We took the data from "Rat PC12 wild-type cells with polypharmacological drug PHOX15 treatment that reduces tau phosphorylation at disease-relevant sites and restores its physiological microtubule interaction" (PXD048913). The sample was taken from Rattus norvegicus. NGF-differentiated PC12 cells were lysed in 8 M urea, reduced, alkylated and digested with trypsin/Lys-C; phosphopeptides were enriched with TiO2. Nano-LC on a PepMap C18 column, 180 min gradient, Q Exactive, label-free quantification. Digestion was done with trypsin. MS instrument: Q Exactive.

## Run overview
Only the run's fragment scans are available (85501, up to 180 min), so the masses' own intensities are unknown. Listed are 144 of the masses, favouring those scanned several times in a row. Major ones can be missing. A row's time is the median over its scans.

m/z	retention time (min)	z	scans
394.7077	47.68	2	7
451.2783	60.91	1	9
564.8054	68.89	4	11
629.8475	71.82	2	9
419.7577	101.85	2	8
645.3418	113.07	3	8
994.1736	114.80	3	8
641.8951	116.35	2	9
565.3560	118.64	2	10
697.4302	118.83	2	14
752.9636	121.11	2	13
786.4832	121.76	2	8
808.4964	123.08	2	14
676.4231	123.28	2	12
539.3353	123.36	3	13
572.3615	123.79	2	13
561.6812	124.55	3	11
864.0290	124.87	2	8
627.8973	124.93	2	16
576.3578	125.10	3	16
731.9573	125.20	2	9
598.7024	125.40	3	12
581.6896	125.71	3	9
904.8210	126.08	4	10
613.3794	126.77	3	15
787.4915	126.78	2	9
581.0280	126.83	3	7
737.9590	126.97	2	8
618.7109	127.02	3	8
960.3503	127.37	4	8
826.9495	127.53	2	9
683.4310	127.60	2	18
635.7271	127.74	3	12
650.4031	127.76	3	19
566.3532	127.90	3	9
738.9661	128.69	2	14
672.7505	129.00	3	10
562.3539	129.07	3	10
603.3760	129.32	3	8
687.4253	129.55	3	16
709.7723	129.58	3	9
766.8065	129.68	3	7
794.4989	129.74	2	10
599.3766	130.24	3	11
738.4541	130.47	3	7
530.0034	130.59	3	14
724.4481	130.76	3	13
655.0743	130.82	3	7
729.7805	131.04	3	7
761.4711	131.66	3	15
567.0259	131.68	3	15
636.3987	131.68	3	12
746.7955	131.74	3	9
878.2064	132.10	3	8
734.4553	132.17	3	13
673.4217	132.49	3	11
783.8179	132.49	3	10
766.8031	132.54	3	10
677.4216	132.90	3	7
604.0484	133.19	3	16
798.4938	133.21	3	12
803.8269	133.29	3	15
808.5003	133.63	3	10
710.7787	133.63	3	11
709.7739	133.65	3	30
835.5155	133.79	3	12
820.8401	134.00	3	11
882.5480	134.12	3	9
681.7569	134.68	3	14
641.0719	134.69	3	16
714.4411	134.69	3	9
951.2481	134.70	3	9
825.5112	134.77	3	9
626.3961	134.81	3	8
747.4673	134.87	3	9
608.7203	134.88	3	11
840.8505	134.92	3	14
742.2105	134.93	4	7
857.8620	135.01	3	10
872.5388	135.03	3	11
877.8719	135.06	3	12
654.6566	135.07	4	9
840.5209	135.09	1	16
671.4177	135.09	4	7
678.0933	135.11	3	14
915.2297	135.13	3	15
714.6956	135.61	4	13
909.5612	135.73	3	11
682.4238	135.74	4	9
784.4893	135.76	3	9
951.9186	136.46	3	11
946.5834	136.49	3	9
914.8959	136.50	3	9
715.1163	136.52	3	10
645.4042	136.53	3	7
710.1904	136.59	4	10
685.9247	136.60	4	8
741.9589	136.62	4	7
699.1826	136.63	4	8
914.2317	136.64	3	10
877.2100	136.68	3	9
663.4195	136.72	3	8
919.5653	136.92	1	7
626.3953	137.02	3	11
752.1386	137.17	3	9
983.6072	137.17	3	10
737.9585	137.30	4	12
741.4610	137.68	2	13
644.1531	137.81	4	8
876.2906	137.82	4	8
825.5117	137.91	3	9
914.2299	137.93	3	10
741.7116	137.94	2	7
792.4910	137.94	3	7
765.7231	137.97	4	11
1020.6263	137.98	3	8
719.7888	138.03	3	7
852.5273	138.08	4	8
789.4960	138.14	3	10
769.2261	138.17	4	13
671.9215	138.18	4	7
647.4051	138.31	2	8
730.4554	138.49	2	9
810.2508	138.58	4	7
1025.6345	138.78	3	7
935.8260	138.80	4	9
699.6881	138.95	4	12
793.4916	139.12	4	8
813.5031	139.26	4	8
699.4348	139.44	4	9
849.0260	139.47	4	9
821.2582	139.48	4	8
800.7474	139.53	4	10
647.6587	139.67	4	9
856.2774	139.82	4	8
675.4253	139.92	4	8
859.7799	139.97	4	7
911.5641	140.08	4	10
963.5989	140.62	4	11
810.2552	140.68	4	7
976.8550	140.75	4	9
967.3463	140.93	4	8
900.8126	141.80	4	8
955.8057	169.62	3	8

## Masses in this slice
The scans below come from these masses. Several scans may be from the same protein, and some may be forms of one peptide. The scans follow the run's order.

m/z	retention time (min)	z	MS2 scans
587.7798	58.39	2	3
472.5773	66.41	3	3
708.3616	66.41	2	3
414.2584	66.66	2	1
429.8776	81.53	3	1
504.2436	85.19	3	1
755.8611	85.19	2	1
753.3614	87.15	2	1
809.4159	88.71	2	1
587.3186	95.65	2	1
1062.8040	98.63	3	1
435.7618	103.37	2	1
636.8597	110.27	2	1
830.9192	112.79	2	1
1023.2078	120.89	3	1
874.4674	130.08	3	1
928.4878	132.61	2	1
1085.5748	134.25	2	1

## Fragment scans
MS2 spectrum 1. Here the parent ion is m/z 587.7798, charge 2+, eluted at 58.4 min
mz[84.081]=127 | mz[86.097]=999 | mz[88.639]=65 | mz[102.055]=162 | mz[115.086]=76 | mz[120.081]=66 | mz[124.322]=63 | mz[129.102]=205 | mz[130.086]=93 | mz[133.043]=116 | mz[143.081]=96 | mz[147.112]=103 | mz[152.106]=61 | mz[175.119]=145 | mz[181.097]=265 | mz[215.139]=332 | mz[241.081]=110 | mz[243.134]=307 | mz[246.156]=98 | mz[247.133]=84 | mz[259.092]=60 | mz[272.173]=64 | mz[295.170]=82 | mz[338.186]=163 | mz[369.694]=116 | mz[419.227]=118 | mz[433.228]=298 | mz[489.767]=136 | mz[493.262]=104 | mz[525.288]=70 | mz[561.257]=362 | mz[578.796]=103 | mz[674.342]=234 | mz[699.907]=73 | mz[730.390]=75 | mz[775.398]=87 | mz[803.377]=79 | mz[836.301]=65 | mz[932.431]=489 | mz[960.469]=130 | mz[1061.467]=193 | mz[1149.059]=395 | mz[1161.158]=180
Leading candidate: IEEELGEEAR
ID confidence: 90%
Fragment assignments:
ion	m/z
imm. L/I	86.10
imm. E	102.06
y(1)	175.12
a(2)	215.14
internal EE-H2O	241.08
b(2)	243.13
y(2)	246.16
internal EE	259.09
y(5)	561.26
y(6)	674.34
y(7)	803.38
y(8)	932.43
y(9)	1061.47

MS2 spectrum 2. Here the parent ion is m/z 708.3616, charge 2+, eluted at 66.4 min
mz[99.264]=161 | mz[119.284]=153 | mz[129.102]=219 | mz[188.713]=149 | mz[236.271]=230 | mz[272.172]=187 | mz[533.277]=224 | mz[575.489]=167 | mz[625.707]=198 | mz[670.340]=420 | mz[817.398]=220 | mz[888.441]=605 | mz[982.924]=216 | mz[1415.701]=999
Leading candidate: KGNDIAFHFNPR
ID confidence: 90%
Fragment assignments:
ion	m/z
y(2)	272.17
y(4)	533.28
y(5)	670.34
y(6)	817.40
y(7)	888.44
parent	1415.70

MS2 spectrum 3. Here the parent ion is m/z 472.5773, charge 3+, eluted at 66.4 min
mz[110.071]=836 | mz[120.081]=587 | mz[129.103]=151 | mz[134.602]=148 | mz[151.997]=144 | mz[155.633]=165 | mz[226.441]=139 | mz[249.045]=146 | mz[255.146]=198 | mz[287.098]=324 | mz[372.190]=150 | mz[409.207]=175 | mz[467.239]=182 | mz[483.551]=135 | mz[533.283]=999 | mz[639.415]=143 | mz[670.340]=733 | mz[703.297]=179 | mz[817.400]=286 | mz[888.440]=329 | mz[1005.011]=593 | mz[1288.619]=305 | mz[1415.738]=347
Same neutral mass as scan 2, at another charge and at about the same time. Recurring here: scan 2's y(4), y(5), y(6) and y(7).
Leading candidate: KGNDIAFHFNPR
ID confidence: 90%
Fragment assignments:
ion	m/z
imm. H	110.07
imm. F	120.08
y(2)-NH3	255.15
internal GND	287.10
y(6)²⁺	409.21
y(4)	533.28
y(5)	670.34
y(6)	817.40
y(7)	888.44

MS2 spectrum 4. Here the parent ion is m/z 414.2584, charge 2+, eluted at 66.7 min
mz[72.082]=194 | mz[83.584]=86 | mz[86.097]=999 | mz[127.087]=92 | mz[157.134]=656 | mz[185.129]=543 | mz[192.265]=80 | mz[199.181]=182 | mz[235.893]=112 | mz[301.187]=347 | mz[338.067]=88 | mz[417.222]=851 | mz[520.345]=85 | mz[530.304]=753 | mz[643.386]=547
Leading candidate: ALLIGQGR
ID confidence: 90%
Fragment assignments:
ion	m/z
imm. L/I	86.10
a(2)	157.13
b(2)	185.13
y(4)	417.22
y(5)	530.30
y(6)	643.39

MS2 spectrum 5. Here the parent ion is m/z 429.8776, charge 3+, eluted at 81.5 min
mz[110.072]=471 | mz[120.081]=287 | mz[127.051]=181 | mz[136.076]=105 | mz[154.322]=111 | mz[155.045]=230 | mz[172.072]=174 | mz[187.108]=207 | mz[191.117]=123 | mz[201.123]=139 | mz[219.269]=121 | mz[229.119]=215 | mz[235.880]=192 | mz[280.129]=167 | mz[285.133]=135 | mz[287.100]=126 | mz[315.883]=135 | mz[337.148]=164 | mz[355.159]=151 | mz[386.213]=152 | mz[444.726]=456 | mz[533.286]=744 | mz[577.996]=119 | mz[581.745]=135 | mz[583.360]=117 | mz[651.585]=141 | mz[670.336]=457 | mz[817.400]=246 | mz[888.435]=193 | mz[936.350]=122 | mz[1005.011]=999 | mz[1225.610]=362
Compared with scan 2, this peptide measures about 128.10 Da lighter. Shared peaks include scan 2's y(4), y(5), y(6) and y(7).
Leading candidate: GNDIAFHFNPR
ID confidence: 99%
Fragment assignments:
ion	m/z
imm. H	110.07
imm. F	120.08
b(2)-NH3	155.05
b(2)	172.07
internal DI-CO	201.12
internal DI	229.12
internal FH	285.13
b(3)	287.10
y(3)	386.21
y(7)²⁺	444.73
y(4)	533.29
y(5)	670.34
y(6)	817.40
y(7)	888.44

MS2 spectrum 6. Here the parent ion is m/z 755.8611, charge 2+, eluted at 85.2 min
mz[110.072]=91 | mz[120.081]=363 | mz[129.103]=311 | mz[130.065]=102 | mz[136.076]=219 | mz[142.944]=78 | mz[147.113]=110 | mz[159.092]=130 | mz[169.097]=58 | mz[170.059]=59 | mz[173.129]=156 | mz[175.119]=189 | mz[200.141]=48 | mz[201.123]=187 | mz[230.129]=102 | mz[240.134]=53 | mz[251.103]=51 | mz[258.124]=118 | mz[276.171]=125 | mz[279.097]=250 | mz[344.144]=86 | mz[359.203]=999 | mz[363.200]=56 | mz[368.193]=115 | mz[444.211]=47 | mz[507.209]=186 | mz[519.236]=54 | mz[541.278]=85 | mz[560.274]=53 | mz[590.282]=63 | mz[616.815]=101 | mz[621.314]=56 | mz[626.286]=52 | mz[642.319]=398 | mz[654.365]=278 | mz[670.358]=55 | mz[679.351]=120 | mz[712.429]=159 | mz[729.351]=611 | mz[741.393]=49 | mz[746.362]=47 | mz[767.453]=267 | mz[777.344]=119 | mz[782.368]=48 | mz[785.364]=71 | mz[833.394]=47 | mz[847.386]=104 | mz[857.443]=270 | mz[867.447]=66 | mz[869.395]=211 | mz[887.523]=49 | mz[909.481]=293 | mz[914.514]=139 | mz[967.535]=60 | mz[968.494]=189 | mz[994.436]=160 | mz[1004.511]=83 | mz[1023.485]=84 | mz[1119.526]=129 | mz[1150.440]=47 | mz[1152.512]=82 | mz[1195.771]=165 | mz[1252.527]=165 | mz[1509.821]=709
Leading candidate: YDLDFKSPADPSR
ID confidence: 99%
Fragment assignments:
ion	m/z
imm. F	120.08
imm. Y	136.08
internal PA	169.10
y(1)	175.12
a(2)	251.10
internal FK	276.17
b(2)	279.10
internal DLD	344.14
y(3)	359.20
internal FKS	363.20
b(4)	507.21
y(10)²⁺	560.27
y(11)²⁺	616.82
y(6)	642.32
y(7)	729.35
b(6)	782.37
y(8)	857.44
b(7)	869.40
y(9)	1004.51
y(10)	1119.53
b(10)	1152.51
Probably co-isolated: ARQNALLFAEEEDGEAGAEDK [z=3] - y(1) 147.11, y(5) 519.24, b(6) 654.37, b(7) 767.45, b(8) 914.51

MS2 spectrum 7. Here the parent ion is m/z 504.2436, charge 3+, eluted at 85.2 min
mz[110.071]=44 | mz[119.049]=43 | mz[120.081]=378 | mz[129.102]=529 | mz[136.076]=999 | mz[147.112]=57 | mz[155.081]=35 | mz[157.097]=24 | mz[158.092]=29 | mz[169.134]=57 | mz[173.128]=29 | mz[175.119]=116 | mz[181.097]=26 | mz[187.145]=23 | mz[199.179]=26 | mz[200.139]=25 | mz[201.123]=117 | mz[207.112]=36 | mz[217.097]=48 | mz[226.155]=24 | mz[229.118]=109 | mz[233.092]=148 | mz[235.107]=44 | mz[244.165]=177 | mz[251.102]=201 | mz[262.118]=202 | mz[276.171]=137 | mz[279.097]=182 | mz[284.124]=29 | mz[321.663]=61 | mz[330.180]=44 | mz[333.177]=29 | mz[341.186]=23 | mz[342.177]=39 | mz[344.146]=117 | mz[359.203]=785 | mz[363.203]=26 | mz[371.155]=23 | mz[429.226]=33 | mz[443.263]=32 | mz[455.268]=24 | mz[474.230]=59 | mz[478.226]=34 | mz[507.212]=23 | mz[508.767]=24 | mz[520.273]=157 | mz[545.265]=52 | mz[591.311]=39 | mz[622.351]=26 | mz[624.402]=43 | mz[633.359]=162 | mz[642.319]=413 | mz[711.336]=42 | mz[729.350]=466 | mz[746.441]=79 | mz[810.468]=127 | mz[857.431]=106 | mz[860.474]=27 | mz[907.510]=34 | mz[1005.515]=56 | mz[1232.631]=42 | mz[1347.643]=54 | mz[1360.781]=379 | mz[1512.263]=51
The same neutral mass as scan 6, at another charge and at about the same time. Shared peaks include scan 6's b(2), b(4), y(1), y(3), y(6) and y(7).
Leading candidate: YDLDFKSPADPSR
ID confidence: 99%
Fragment assignments:
ion	m/z
imm. F	120.08
imm. Y	136.08
y(1)-NH3	158.09
y(1)	175.12
internal DL-CO	201.12
internal DL	229.12
a(2)	251.10
internal FK	276.17
b(2)	279.10
internal PAD	284.12
y(6)²⁺	321.66
y(3)-NH3	342.18
internal DLD	344.15
y(3)	359.20
internal FKS	363.20
internal SPAD	371.16
y(8)²⁺	429.23
y(4)	474.23
internal DFKS	478.23
b(4)	507.21
y(5)	545.27
y(6)	642.32
y(7)-H2O	711.34
y(7)	729.35
y(11)	1232.63
y(12)	1347.64

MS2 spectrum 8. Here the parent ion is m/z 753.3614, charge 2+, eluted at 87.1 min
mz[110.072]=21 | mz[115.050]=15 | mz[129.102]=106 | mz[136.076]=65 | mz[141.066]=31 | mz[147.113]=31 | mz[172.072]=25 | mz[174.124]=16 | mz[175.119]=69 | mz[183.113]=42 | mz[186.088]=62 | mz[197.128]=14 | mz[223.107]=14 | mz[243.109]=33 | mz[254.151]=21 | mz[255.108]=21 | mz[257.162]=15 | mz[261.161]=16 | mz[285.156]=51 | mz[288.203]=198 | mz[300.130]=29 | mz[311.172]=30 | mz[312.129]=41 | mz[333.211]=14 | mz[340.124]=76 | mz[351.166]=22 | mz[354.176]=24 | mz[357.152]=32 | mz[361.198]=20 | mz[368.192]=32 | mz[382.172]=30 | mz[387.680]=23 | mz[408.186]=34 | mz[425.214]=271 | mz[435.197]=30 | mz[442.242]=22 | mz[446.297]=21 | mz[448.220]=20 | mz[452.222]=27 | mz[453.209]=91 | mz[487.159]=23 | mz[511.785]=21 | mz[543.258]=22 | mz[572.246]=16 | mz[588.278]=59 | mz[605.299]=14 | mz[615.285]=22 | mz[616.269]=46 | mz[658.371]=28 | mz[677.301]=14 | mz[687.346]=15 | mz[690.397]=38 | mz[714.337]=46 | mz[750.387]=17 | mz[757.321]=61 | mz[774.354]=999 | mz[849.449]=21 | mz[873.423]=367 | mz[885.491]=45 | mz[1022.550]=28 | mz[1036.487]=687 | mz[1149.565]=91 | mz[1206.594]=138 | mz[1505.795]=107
Leading candidate: GGANGLYVPNC(+57.02)DLR
ID confidence: 99%
Fragment assignments:
ion	m/z
b(2)	115.05
imm. Y	136.08
internal NG	172.07
y(1)	175.12
b(3)	186.09
internal VP	197.13
internal GAN	243.11
internal NGL	285.16
y(2)	288.20
b(4)	300.13
internal VPN	311.17
b(5)-NH3	340.12
b(5)	357.15
internal NGLY	448.22
b(6)-H2O	452.22
b(6)-NH3	453.21
internal PNC(+57.02)D	487.16
b(7)-H2O	615.29
b(7)-NH3	616.27
y(5)	677.30
y(6)	774.35
y(7)	873.42
y(8)	1036.49
y(9)	1149.57
y(10)	1206.59

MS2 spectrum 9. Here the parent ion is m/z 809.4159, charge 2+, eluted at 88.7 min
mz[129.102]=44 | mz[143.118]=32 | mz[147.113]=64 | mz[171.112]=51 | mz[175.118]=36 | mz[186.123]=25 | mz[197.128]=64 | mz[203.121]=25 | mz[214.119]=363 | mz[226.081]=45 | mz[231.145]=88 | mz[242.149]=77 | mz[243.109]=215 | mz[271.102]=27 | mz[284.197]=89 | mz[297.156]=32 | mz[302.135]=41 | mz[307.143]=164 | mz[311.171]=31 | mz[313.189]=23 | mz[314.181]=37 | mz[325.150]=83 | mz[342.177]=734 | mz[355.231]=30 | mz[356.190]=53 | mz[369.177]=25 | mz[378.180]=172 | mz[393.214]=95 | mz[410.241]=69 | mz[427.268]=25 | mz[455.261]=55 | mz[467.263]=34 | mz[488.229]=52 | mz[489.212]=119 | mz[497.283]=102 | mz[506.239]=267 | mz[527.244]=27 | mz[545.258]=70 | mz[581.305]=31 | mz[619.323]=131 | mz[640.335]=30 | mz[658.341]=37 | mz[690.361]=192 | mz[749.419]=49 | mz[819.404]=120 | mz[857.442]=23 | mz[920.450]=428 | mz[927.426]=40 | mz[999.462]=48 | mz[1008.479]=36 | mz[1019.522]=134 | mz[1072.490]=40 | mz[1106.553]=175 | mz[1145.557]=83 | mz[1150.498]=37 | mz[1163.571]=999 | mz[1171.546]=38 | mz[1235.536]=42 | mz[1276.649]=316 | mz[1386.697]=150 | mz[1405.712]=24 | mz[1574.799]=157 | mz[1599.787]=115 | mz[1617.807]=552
Leading candidate: VNQIGSVTEAIQAC(+57.02)K
ID confidence: 99%
Fragment assignments:
ion	m/z
y(1)-H2O	129.10
internal IG-CO	143.12
y(1)	147.11
internal IG	171.11
a(2)	186.12
b(2)	214.12
internal QI	242.15
internal NQ	243.11
internal TEA	302.14
y(2)	307.14
internal AIQ	313.19
a(3)	314.18
b(3)-NH3	325.15
b(3)	342.18
internal NQI	356.19
y(3)	378.18
a(4)	427.27
b(4)	455.26
y(4)-H2O	488.23
y(4)-NH3	489.21
y(4)	506.24
b(6)-H2O	581.31
y(5)	619.32
y(6)	690.36
y(7)	819.40
y(8)	920.45
y(9)	1019.52
y(10)	1106.55
y(11)-H2O	1145.56
y(11)	1163.57
y(12)	1276.65
y(13)-H2O	1386.70

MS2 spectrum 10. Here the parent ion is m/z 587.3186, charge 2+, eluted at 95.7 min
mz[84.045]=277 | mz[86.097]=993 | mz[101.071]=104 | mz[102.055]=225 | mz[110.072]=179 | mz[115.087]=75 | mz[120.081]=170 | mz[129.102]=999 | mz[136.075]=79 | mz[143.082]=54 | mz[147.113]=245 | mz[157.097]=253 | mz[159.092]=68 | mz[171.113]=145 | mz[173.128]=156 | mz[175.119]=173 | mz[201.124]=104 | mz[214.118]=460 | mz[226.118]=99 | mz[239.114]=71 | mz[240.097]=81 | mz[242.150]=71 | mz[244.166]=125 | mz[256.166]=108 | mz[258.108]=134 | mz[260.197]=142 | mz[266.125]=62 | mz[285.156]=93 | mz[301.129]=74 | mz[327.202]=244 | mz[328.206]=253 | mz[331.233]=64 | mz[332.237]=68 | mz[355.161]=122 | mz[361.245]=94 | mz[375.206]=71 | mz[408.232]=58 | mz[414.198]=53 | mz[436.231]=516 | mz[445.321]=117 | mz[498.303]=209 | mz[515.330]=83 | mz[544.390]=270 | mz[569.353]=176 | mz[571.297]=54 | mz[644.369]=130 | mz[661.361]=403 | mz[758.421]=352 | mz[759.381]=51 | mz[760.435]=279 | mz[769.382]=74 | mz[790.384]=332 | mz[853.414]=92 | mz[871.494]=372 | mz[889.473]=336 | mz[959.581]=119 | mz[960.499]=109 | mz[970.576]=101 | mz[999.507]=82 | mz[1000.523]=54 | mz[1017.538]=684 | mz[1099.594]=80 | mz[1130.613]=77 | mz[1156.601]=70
Leading candidate: (+43.01)-LGAEVYHTLK
ID confidence: 85%
Runners-up: something else (15%)
Fragment assignments:
ion	m/z
imm. E-H2O	84.05
imm. L/I	86.10
imm. E	102.06
imm. H	110.07
a(1)	129.10
imm. Y	136.08
y(1)	147.11
b(1)	157.10
b(2)	214.12
internal HT	239.11
internal GAE-H2O	240.10
internal GAE	258.11
y(2)	260.20
b(3)	285.16
internal YH	301.13
y(3)	361.25
b(4)	414.20
y(7)-H2O²⁺	436.23
y(4)	498.30
y(5)	661.36
y(6)	760.44
y(7)	889.47
y(9)	1017.54

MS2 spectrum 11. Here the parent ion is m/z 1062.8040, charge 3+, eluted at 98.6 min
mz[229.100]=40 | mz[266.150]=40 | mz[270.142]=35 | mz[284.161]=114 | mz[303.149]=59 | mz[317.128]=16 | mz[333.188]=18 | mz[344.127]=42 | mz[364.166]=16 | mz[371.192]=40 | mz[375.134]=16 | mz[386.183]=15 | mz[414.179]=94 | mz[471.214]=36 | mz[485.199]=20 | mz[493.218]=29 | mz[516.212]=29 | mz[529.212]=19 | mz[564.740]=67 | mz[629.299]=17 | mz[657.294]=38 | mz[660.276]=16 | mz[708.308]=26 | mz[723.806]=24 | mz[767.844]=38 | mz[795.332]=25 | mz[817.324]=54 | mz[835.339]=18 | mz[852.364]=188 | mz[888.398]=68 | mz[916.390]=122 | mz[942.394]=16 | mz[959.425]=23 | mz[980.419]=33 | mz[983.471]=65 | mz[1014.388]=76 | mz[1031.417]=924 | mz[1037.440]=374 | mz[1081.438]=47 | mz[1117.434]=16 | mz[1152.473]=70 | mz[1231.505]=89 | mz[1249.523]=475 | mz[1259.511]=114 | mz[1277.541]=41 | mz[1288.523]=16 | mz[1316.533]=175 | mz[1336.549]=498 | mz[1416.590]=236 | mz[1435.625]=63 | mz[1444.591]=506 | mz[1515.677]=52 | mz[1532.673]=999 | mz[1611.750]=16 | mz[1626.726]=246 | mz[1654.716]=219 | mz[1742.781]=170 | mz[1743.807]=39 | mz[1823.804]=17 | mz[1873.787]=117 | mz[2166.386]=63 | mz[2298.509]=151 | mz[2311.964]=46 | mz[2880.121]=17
Leading candidate: RGPC(+57.02)WC(+57.02)VDPMGQPLPVSPDGQGSSQC(+57.02)SAR
ID confidence: 99%
Fragment assignments:
ion	m/z
internal PM	229.10
internal PVS-H2O	266.15
internal PVS	284.16
internal MGQ	317.13
y(3)	333.19
internal DPM	344.13
internal C(+57.02)VD	375.13
internal PMGQ	414.18
b(4)	471.21
y(4)	493.22
b(8)²⁺	516.21
b(9)²⁺	564.74
a(5)	629.30
b(5)	657.29
y(6)	708.31
y(7)	795.33
b(6)	817.32
y(8)-NH3	835.34
y(8)	852.36
a(7)	888.40
b(7)	916.39
y(9)	980.42
b(8)-NH3	1014.39
b(8)	1031.42
y(10)	1037.44
y(11)	1152.47
y(12)-H2O	1231.51
y(12)	1249.52
b(10)	1259.51
b(11)	1316.53
y(13)	1336.55
a(12)	1416.59
y(14)	1435.63
b(12)	1444.59
y(15)	1532.67
a(14)	1626.73
b(14)	1654.72

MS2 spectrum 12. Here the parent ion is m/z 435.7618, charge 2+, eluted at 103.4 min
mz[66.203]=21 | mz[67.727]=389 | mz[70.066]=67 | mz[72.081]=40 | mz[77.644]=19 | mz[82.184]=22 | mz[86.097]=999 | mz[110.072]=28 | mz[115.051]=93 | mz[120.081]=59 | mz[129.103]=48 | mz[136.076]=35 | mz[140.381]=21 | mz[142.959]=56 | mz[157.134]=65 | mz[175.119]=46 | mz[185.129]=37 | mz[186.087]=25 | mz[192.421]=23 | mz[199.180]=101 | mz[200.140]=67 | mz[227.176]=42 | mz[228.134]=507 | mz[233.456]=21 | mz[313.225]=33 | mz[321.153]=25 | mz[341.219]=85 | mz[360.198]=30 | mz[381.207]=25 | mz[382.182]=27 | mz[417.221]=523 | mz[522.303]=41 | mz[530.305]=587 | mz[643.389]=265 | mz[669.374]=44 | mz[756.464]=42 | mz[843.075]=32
Relative to scan 4, the neutral mass is about 43.01 Da heavier. The peaks in common include that scan's y(4), y(5) and y(6). Shifted by that mass: scan 4's b(2) to 228.13.
Leading candidate: (+43.01)-ALLIGQGR
ID confidence: 85%
Runners-up: something else (15%)
Fragment assignments:
ion	m/z
imm. L/I	86.10
b(1)	115.05
y(1)	175.12
internal GQ	186.09
internal LL-CO	199.18
a(2)	200.14
internal LL	227.18
b(2)	228.13
a(3)	313.23
b(3)	341.22
y(3)	360.20
y(4)	417.22
y(5)	530.31
y(6)	643.39

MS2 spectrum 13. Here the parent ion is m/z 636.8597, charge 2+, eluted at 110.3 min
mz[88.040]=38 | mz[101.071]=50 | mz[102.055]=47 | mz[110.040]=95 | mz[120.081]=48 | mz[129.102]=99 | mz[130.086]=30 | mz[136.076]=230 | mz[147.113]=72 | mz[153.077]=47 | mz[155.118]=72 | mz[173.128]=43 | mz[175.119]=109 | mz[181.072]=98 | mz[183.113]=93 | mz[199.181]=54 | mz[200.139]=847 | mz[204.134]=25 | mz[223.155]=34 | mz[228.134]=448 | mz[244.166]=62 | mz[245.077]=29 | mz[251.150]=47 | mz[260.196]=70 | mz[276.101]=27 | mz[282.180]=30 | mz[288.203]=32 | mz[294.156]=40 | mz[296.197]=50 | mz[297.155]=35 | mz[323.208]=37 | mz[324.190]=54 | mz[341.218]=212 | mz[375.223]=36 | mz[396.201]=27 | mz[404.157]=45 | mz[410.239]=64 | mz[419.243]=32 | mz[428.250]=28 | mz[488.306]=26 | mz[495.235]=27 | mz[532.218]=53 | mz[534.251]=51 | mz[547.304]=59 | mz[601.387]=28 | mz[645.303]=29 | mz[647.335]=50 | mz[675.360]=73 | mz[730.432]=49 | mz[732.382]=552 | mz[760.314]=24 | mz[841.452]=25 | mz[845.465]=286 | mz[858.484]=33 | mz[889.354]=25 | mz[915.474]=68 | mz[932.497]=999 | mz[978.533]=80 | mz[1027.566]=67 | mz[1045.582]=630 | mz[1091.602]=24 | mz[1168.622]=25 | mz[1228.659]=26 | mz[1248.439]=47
Leading candidate: NLLSLGQQMLR
ID confidence: 99%
Fragment assignments:
ion	m/z
imm. Q	101.07
y(1)	175.12
a(2)	200.14
b(2)	228.13
y(2)	288.20
b(3)-H2O	323.21
b(3)-NH3	324.19
b(3)	341.22
b(4)-H2O	410.24
y(3)	419.24
b(4)	428.25
y(4)	547.30
y(5)	675.36
y(6)	732.38
y(7)	845.47
y(8)-NH3	915.47
y(8)	932.50
y(9)-H2O	1027.57
y(9)	1045.58

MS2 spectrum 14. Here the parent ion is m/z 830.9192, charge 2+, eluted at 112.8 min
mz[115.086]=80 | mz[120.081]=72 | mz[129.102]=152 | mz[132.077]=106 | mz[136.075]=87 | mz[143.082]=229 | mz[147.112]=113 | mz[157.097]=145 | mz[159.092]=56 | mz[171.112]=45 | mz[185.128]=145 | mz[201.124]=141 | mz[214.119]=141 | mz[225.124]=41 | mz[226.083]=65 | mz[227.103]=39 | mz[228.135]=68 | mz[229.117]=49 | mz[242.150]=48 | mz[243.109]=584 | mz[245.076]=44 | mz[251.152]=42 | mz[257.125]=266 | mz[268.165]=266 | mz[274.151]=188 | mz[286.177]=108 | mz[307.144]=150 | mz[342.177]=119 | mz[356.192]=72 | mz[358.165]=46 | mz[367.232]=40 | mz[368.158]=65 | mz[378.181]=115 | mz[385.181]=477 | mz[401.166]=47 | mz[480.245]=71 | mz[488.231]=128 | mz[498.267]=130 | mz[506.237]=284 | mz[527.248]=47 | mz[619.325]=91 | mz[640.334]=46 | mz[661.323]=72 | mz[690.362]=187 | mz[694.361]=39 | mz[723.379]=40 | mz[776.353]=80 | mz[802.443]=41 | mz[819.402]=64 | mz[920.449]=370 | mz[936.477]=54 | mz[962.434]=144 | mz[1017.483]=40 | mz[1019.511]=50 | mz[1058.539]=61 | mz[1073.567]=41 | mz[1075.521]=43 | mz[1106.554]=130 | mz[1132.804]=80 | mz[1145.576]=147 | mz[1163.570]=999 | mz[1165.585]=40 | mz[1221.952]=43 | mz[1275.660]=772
Relative to scan 9, the neutral mass is about 43.01 Da heavier. Shared peaks include scan 9's y(4), y(5), y(6), y(7), y(8), y(9), y(10) and y(11). Moved by the same mass: that scan's b(2) to 257.13, b(3) to 385.18, b(4) to 498.27.
Leading candidate: (+43.01)-VNQIGSVTEAIQAC(+57.02)K
ID confidence: 85%
Runners-up: something else (15%)
Fragment assignments:
ion	m/z
a(1)	115.09
y(1)-H2O	129.10
b(1)	143.08
y(1)	147.11
internal IG	171.11
internal AI	185.13
internal VT	201.12
internal QI	242.15
internal NQ	243.11
b(2)	257.13
y(2)	307.14
internal NQI	356.19
b(3)-NH3	368.16
y(3)	378.18
b(3)	385.18
y(4)-H2O	488.23
b(4)	498.27
y(4)	506.24
y(5)	619.33
y(6)	690.36
b(7)-H2O	723.38
y(7)	819.40
y(8)	920.45
y(9)	1019.51
y(10)	1106.55
y(11)-H2O	1145.58
y(11)	1163.57

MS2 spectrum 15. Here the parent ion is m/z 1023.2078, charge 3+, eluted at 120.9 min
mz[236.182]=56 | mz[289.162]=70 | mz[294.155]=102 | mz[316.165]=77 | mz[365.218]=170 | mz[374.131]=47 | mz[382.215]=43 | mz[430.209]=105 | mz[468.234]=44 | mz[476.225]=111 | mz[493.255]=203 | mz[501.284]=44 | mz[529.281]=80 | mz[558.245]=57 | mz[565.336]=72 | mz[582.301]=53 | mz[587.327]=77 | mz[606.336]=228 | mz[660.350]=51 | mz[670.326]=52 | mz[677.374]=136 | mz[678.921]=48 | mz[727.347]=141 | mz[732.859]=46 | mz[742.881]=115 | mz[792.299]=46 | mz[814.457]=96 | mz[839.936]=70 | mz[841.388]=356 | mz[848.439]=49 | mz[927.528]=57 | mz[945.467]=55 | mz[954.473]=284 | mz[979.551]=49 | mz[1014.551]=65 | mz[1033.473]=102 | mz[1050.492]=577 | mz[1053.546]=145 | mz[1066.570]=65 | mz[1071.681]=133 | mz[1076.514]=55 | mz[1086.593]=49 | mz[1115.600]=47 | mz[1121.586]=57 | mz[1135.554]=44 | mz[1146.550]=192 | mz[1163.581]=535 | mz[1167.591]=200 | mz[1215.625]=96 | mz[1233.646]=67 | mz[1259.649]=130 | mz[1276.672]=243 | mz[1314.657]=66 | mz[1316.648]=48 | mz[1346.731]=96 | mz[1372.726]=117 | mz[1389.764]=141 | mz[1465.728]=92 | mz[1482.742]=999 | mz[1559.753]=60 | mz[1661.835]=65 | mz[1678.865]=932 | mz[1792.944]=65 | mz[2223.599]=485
Leading candidate: (+43.01)-HIAQLAGNSDLILPVPAFNVINGGSHAGNK
ID confidence: 75%
Runners-up: something else (25%)
Fragment assignments:
ion	m/z
b(2)	294.16
internal PAF	316.17
internal PVPA	365.22
internal GNSD	374.13
internal PAFN	430.21
b(9)²⁺	468.23
b(4)-NH3	476.23
b(4)	493.26
internal PAFNV	529.28
b(11)²⁺	582.30
b(5)	606.34
b(6)-NH3	660.35
y(7)	670.33
b(6)	677.37
y(8)	727.35
y(17)²⁺	839.94
y(9)	841.39
b(8)	848.44
y(10)	954.47
b(10)-NH3	1033.47
b(10)	1050.49
y(11)	1053.55
b(11)-NH3	1146.55
b(11)	1163.58
y(12)	1167.59
b(12)-NH3	1259.65
b(12)	1276.67
y(13)	1314.66
b(13)-NH3	1372.73
b(13)	1389.76
y(15)-NH3	1465.73
y(15)	1482.74
y(17)-NH3	1661.84
y(17)	1678.87

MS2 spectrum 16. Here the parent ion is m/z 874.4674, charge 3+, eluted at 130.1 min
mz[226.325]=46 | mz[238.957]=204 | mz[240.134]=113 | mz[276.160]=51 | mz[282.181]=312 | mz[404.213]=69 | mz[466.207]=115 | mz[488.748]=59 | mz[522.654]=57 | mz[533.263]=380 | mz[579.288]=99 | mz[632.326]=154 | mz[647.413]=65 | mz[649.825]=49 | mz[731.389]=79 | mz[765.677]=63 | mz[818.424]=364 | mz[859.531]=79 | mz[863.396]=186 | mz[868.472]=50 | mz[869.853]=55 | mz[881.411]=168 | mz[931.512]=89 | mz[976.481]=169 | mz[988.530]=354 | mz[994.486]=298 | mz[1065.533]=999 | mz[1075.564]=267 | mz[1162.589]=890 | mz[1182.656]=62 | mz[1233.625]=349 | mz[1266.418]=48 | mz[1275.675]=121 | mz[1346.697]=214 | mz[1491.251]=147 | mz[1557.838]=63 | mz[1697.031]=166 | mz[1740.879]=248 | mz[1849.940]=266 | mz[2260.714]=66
Leading candidate: (+43.01)-AVDHINSTIAPALISSGLSVVEQEK
ID confidence: 60%
Runners-up: something else (40%)
Fragment assignments:
ion	m/z
internal APA	240.13
y(2)	276.16
internal IAP	282.18
y(3)	404.21
b(4)	466.21
b(9)-H2O²⁺	488.75
y(4)	533.26
b(5)	579.29
y(5)	632.33
y(6)	731.39
y(7)	818.42
b(8)-H2O	863.40
parent-H2O³⁺	868.47
b(8)	881.41
y(8)	931.51
b(9)-H2O	976.48
y(9)	988.53
b(9)	994.49
b(10)	1065.53
y(10)	1075.56
b(11)	1162.59
b(12)	1233.63
y(12)	1275.68
b(13)	1346.70

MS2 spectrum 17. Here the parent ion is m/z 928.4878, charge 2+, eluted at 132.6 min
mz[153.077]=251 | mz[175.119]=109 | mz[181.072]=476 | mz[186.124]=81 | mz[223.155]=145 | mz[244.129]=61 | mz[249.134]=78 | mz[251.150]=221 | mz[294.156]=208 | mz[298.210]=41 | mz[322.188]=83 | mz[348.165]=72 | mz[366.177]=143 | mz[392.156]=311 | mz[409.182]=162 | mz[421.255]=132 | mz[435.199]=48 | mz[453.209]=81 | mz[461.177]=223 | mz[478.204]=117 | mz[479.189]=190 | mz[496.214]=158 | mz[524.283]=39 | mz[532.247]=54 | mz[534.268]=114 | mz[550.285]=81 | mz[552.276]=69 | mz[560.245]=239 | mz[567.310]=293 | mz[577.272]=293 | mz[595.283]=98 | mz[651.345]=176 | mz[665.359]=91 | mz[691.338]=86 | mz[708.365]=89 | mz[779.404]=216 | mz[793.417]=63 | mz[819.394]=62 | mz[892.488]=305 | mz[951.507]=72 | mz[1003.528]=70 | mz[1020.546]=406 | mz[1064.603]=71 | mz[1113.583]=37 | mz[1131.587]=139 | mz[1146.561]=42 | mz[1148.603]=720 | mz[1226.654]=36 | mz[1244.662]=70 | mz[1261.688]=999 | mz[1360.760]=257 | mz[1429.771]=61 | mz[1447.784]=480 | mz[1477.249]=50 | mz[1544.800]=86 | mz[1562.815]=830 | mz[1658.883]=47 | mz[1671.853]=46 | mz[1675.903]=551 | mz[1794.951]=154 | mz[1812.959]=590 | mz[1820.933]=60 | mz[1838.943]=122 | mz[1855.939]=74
Leading candidate: (+43.01)-HLDSVLQQLQTEVFR
ID confidence: 90%
Fragment assignments:
ion	m/z
a(1)	153.08
y(1)	175.12
b(1)	181.07
b(2)	294.16
y(2)	322.19
b(3)	409.18
y(3)	421.26
b(4)-H2O	478.20
b(4)	496.21
b(5)-H2O	577.27
b(5)	595.28
y(5)	651.35
b(6)	708.37
y(6)	779.40
b(7)-NH3	819.39
y(7)	892.49
y(8)-NH3	1003.53
y(8)	1020.55
y(9)-NH3	1131.59
y(9)	1148.60
y(10)-NH3	1244.66
y(10)	1261.69
y(11)	1360.76
y(12)-H2O	1429.77
y(12)	1447.78
y(13)-H2O	1544.80
y(13)	1562.82
y(14)-NH3	1658.88
y(14)	1675.90

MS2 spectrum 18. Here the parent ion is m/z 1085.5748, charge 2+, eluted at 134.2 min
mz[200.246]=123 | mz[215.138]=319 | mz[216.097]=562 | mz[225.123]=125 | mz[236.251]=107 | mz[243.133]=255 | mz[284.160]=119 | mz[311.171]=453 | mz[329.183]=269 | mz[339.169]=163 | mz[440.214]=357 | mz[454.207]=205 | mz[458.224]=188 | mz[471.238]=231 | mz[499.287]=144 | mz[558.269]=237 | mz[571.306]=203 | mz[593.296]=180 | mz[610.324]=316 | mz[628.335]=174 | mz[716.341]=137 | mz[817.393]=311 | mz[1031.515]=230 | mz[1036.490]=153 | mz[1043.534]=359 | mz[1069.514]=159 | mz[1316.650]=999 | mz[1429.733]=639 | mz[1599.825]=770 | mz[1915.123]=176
Leading candidate: EISQLGIIGDITLTSASHAMI
ID confidence: 99%
Fragment assignments:
ion	m/z
a(2)	215.14
internal SQ	216.10
b(2)-H2O	225.12
b(2)	243.13
internal ISQ-H2O	311.17
internal ISQ	329.18
b(4)-H2O	440.21
b(4)	458.22
y(4)	471.24
y(5)	558.27
b(5)	571.31
b(6)-H2O	610.32
b(6)	628.34
y(7)	716.34
y(8)	817.39
y(10)	1031.52
y(13)	1316.65
y(14)	1429.73
y(16)	1599.83

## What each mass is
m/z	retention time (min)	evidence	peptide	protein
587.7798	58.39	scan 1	IEEELGEEAR	Eno2
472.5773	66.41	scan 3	KGNDIAFHFNPR	Lgals3
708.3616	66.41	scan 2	KGNDIAFHFNPR	Lgals3
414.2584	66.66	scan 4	ALLIGQGR	Igfbp6
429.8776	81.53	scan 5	GNDIAFHFNPR	Lgals3 (or a close relative)
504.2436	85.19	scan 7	YDLDFKSPADPSR	Eno2
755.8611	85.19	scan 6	YDLDFKSPADPSR	Eno2
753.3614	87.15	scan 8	GGANGLYVPNC(+57.02)DLR	Igfbp6
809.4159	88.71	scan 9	VNQIGSVTEAIQAC(+57.02)K	Eno2
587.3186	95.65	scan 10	(+43.01)-LGAEVYHTLK	Eno2
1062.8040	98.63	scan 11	RGPC(+57.02)WC(+57.02)VDPMGQPLPVSPDGQGSSQC(+57.02)SAR	Igfbp6
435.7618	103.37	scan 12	(+43.01)-ALLIGQGR	Igfbp6
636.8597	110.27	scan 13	NLLSLGQQMLR	Slc7a1
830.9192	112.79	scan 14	(+43.01)-VNQIGSVTEAIQAC(+57.02)K	Eno2
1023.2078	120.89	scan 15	(+43.01)-HIAQLAGNSDLILPVPAFNVINGGSHAGNK (uncertain)	Eno2, if the peptide is right
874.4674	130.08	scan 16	(+43.01)-AVDHINSTIAPALISSGLSVVEQEK (uncertain)	Eno2, if the peptide is right
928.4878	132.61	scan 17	(+43.01)-HLDSVLQQLQTEVFR	Igfbp6
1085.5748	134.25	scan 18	EISQLGIIGDITLTSASHAMI	Lgals3

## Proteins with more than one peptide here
- Scans 1, 6, 7, 9, 10 and 14: 4 peptides of Gamma-enolase (Eno2, P07323). These scans cover residues 184-193, 257-269, 344-358 and 413-422 of its 434 residues. Scans 15 and 16 may belong here too.
- Scans 2, 3, 5 and 18: 3 peptides of Galectin-3 (Lgals3, P08699). These scans cover residues 163-174 and 242-262 of its 262 residues. 1 of the peptides could also come from a close relative.
- Scans 4, 8, 11, 12 and 17: 4 peptides of Insulin-like growth factor-binding protein 6 (Igfbp6, P35572). These scans cover residues 88-95, 151-179 and 195-223 of its 226 residues.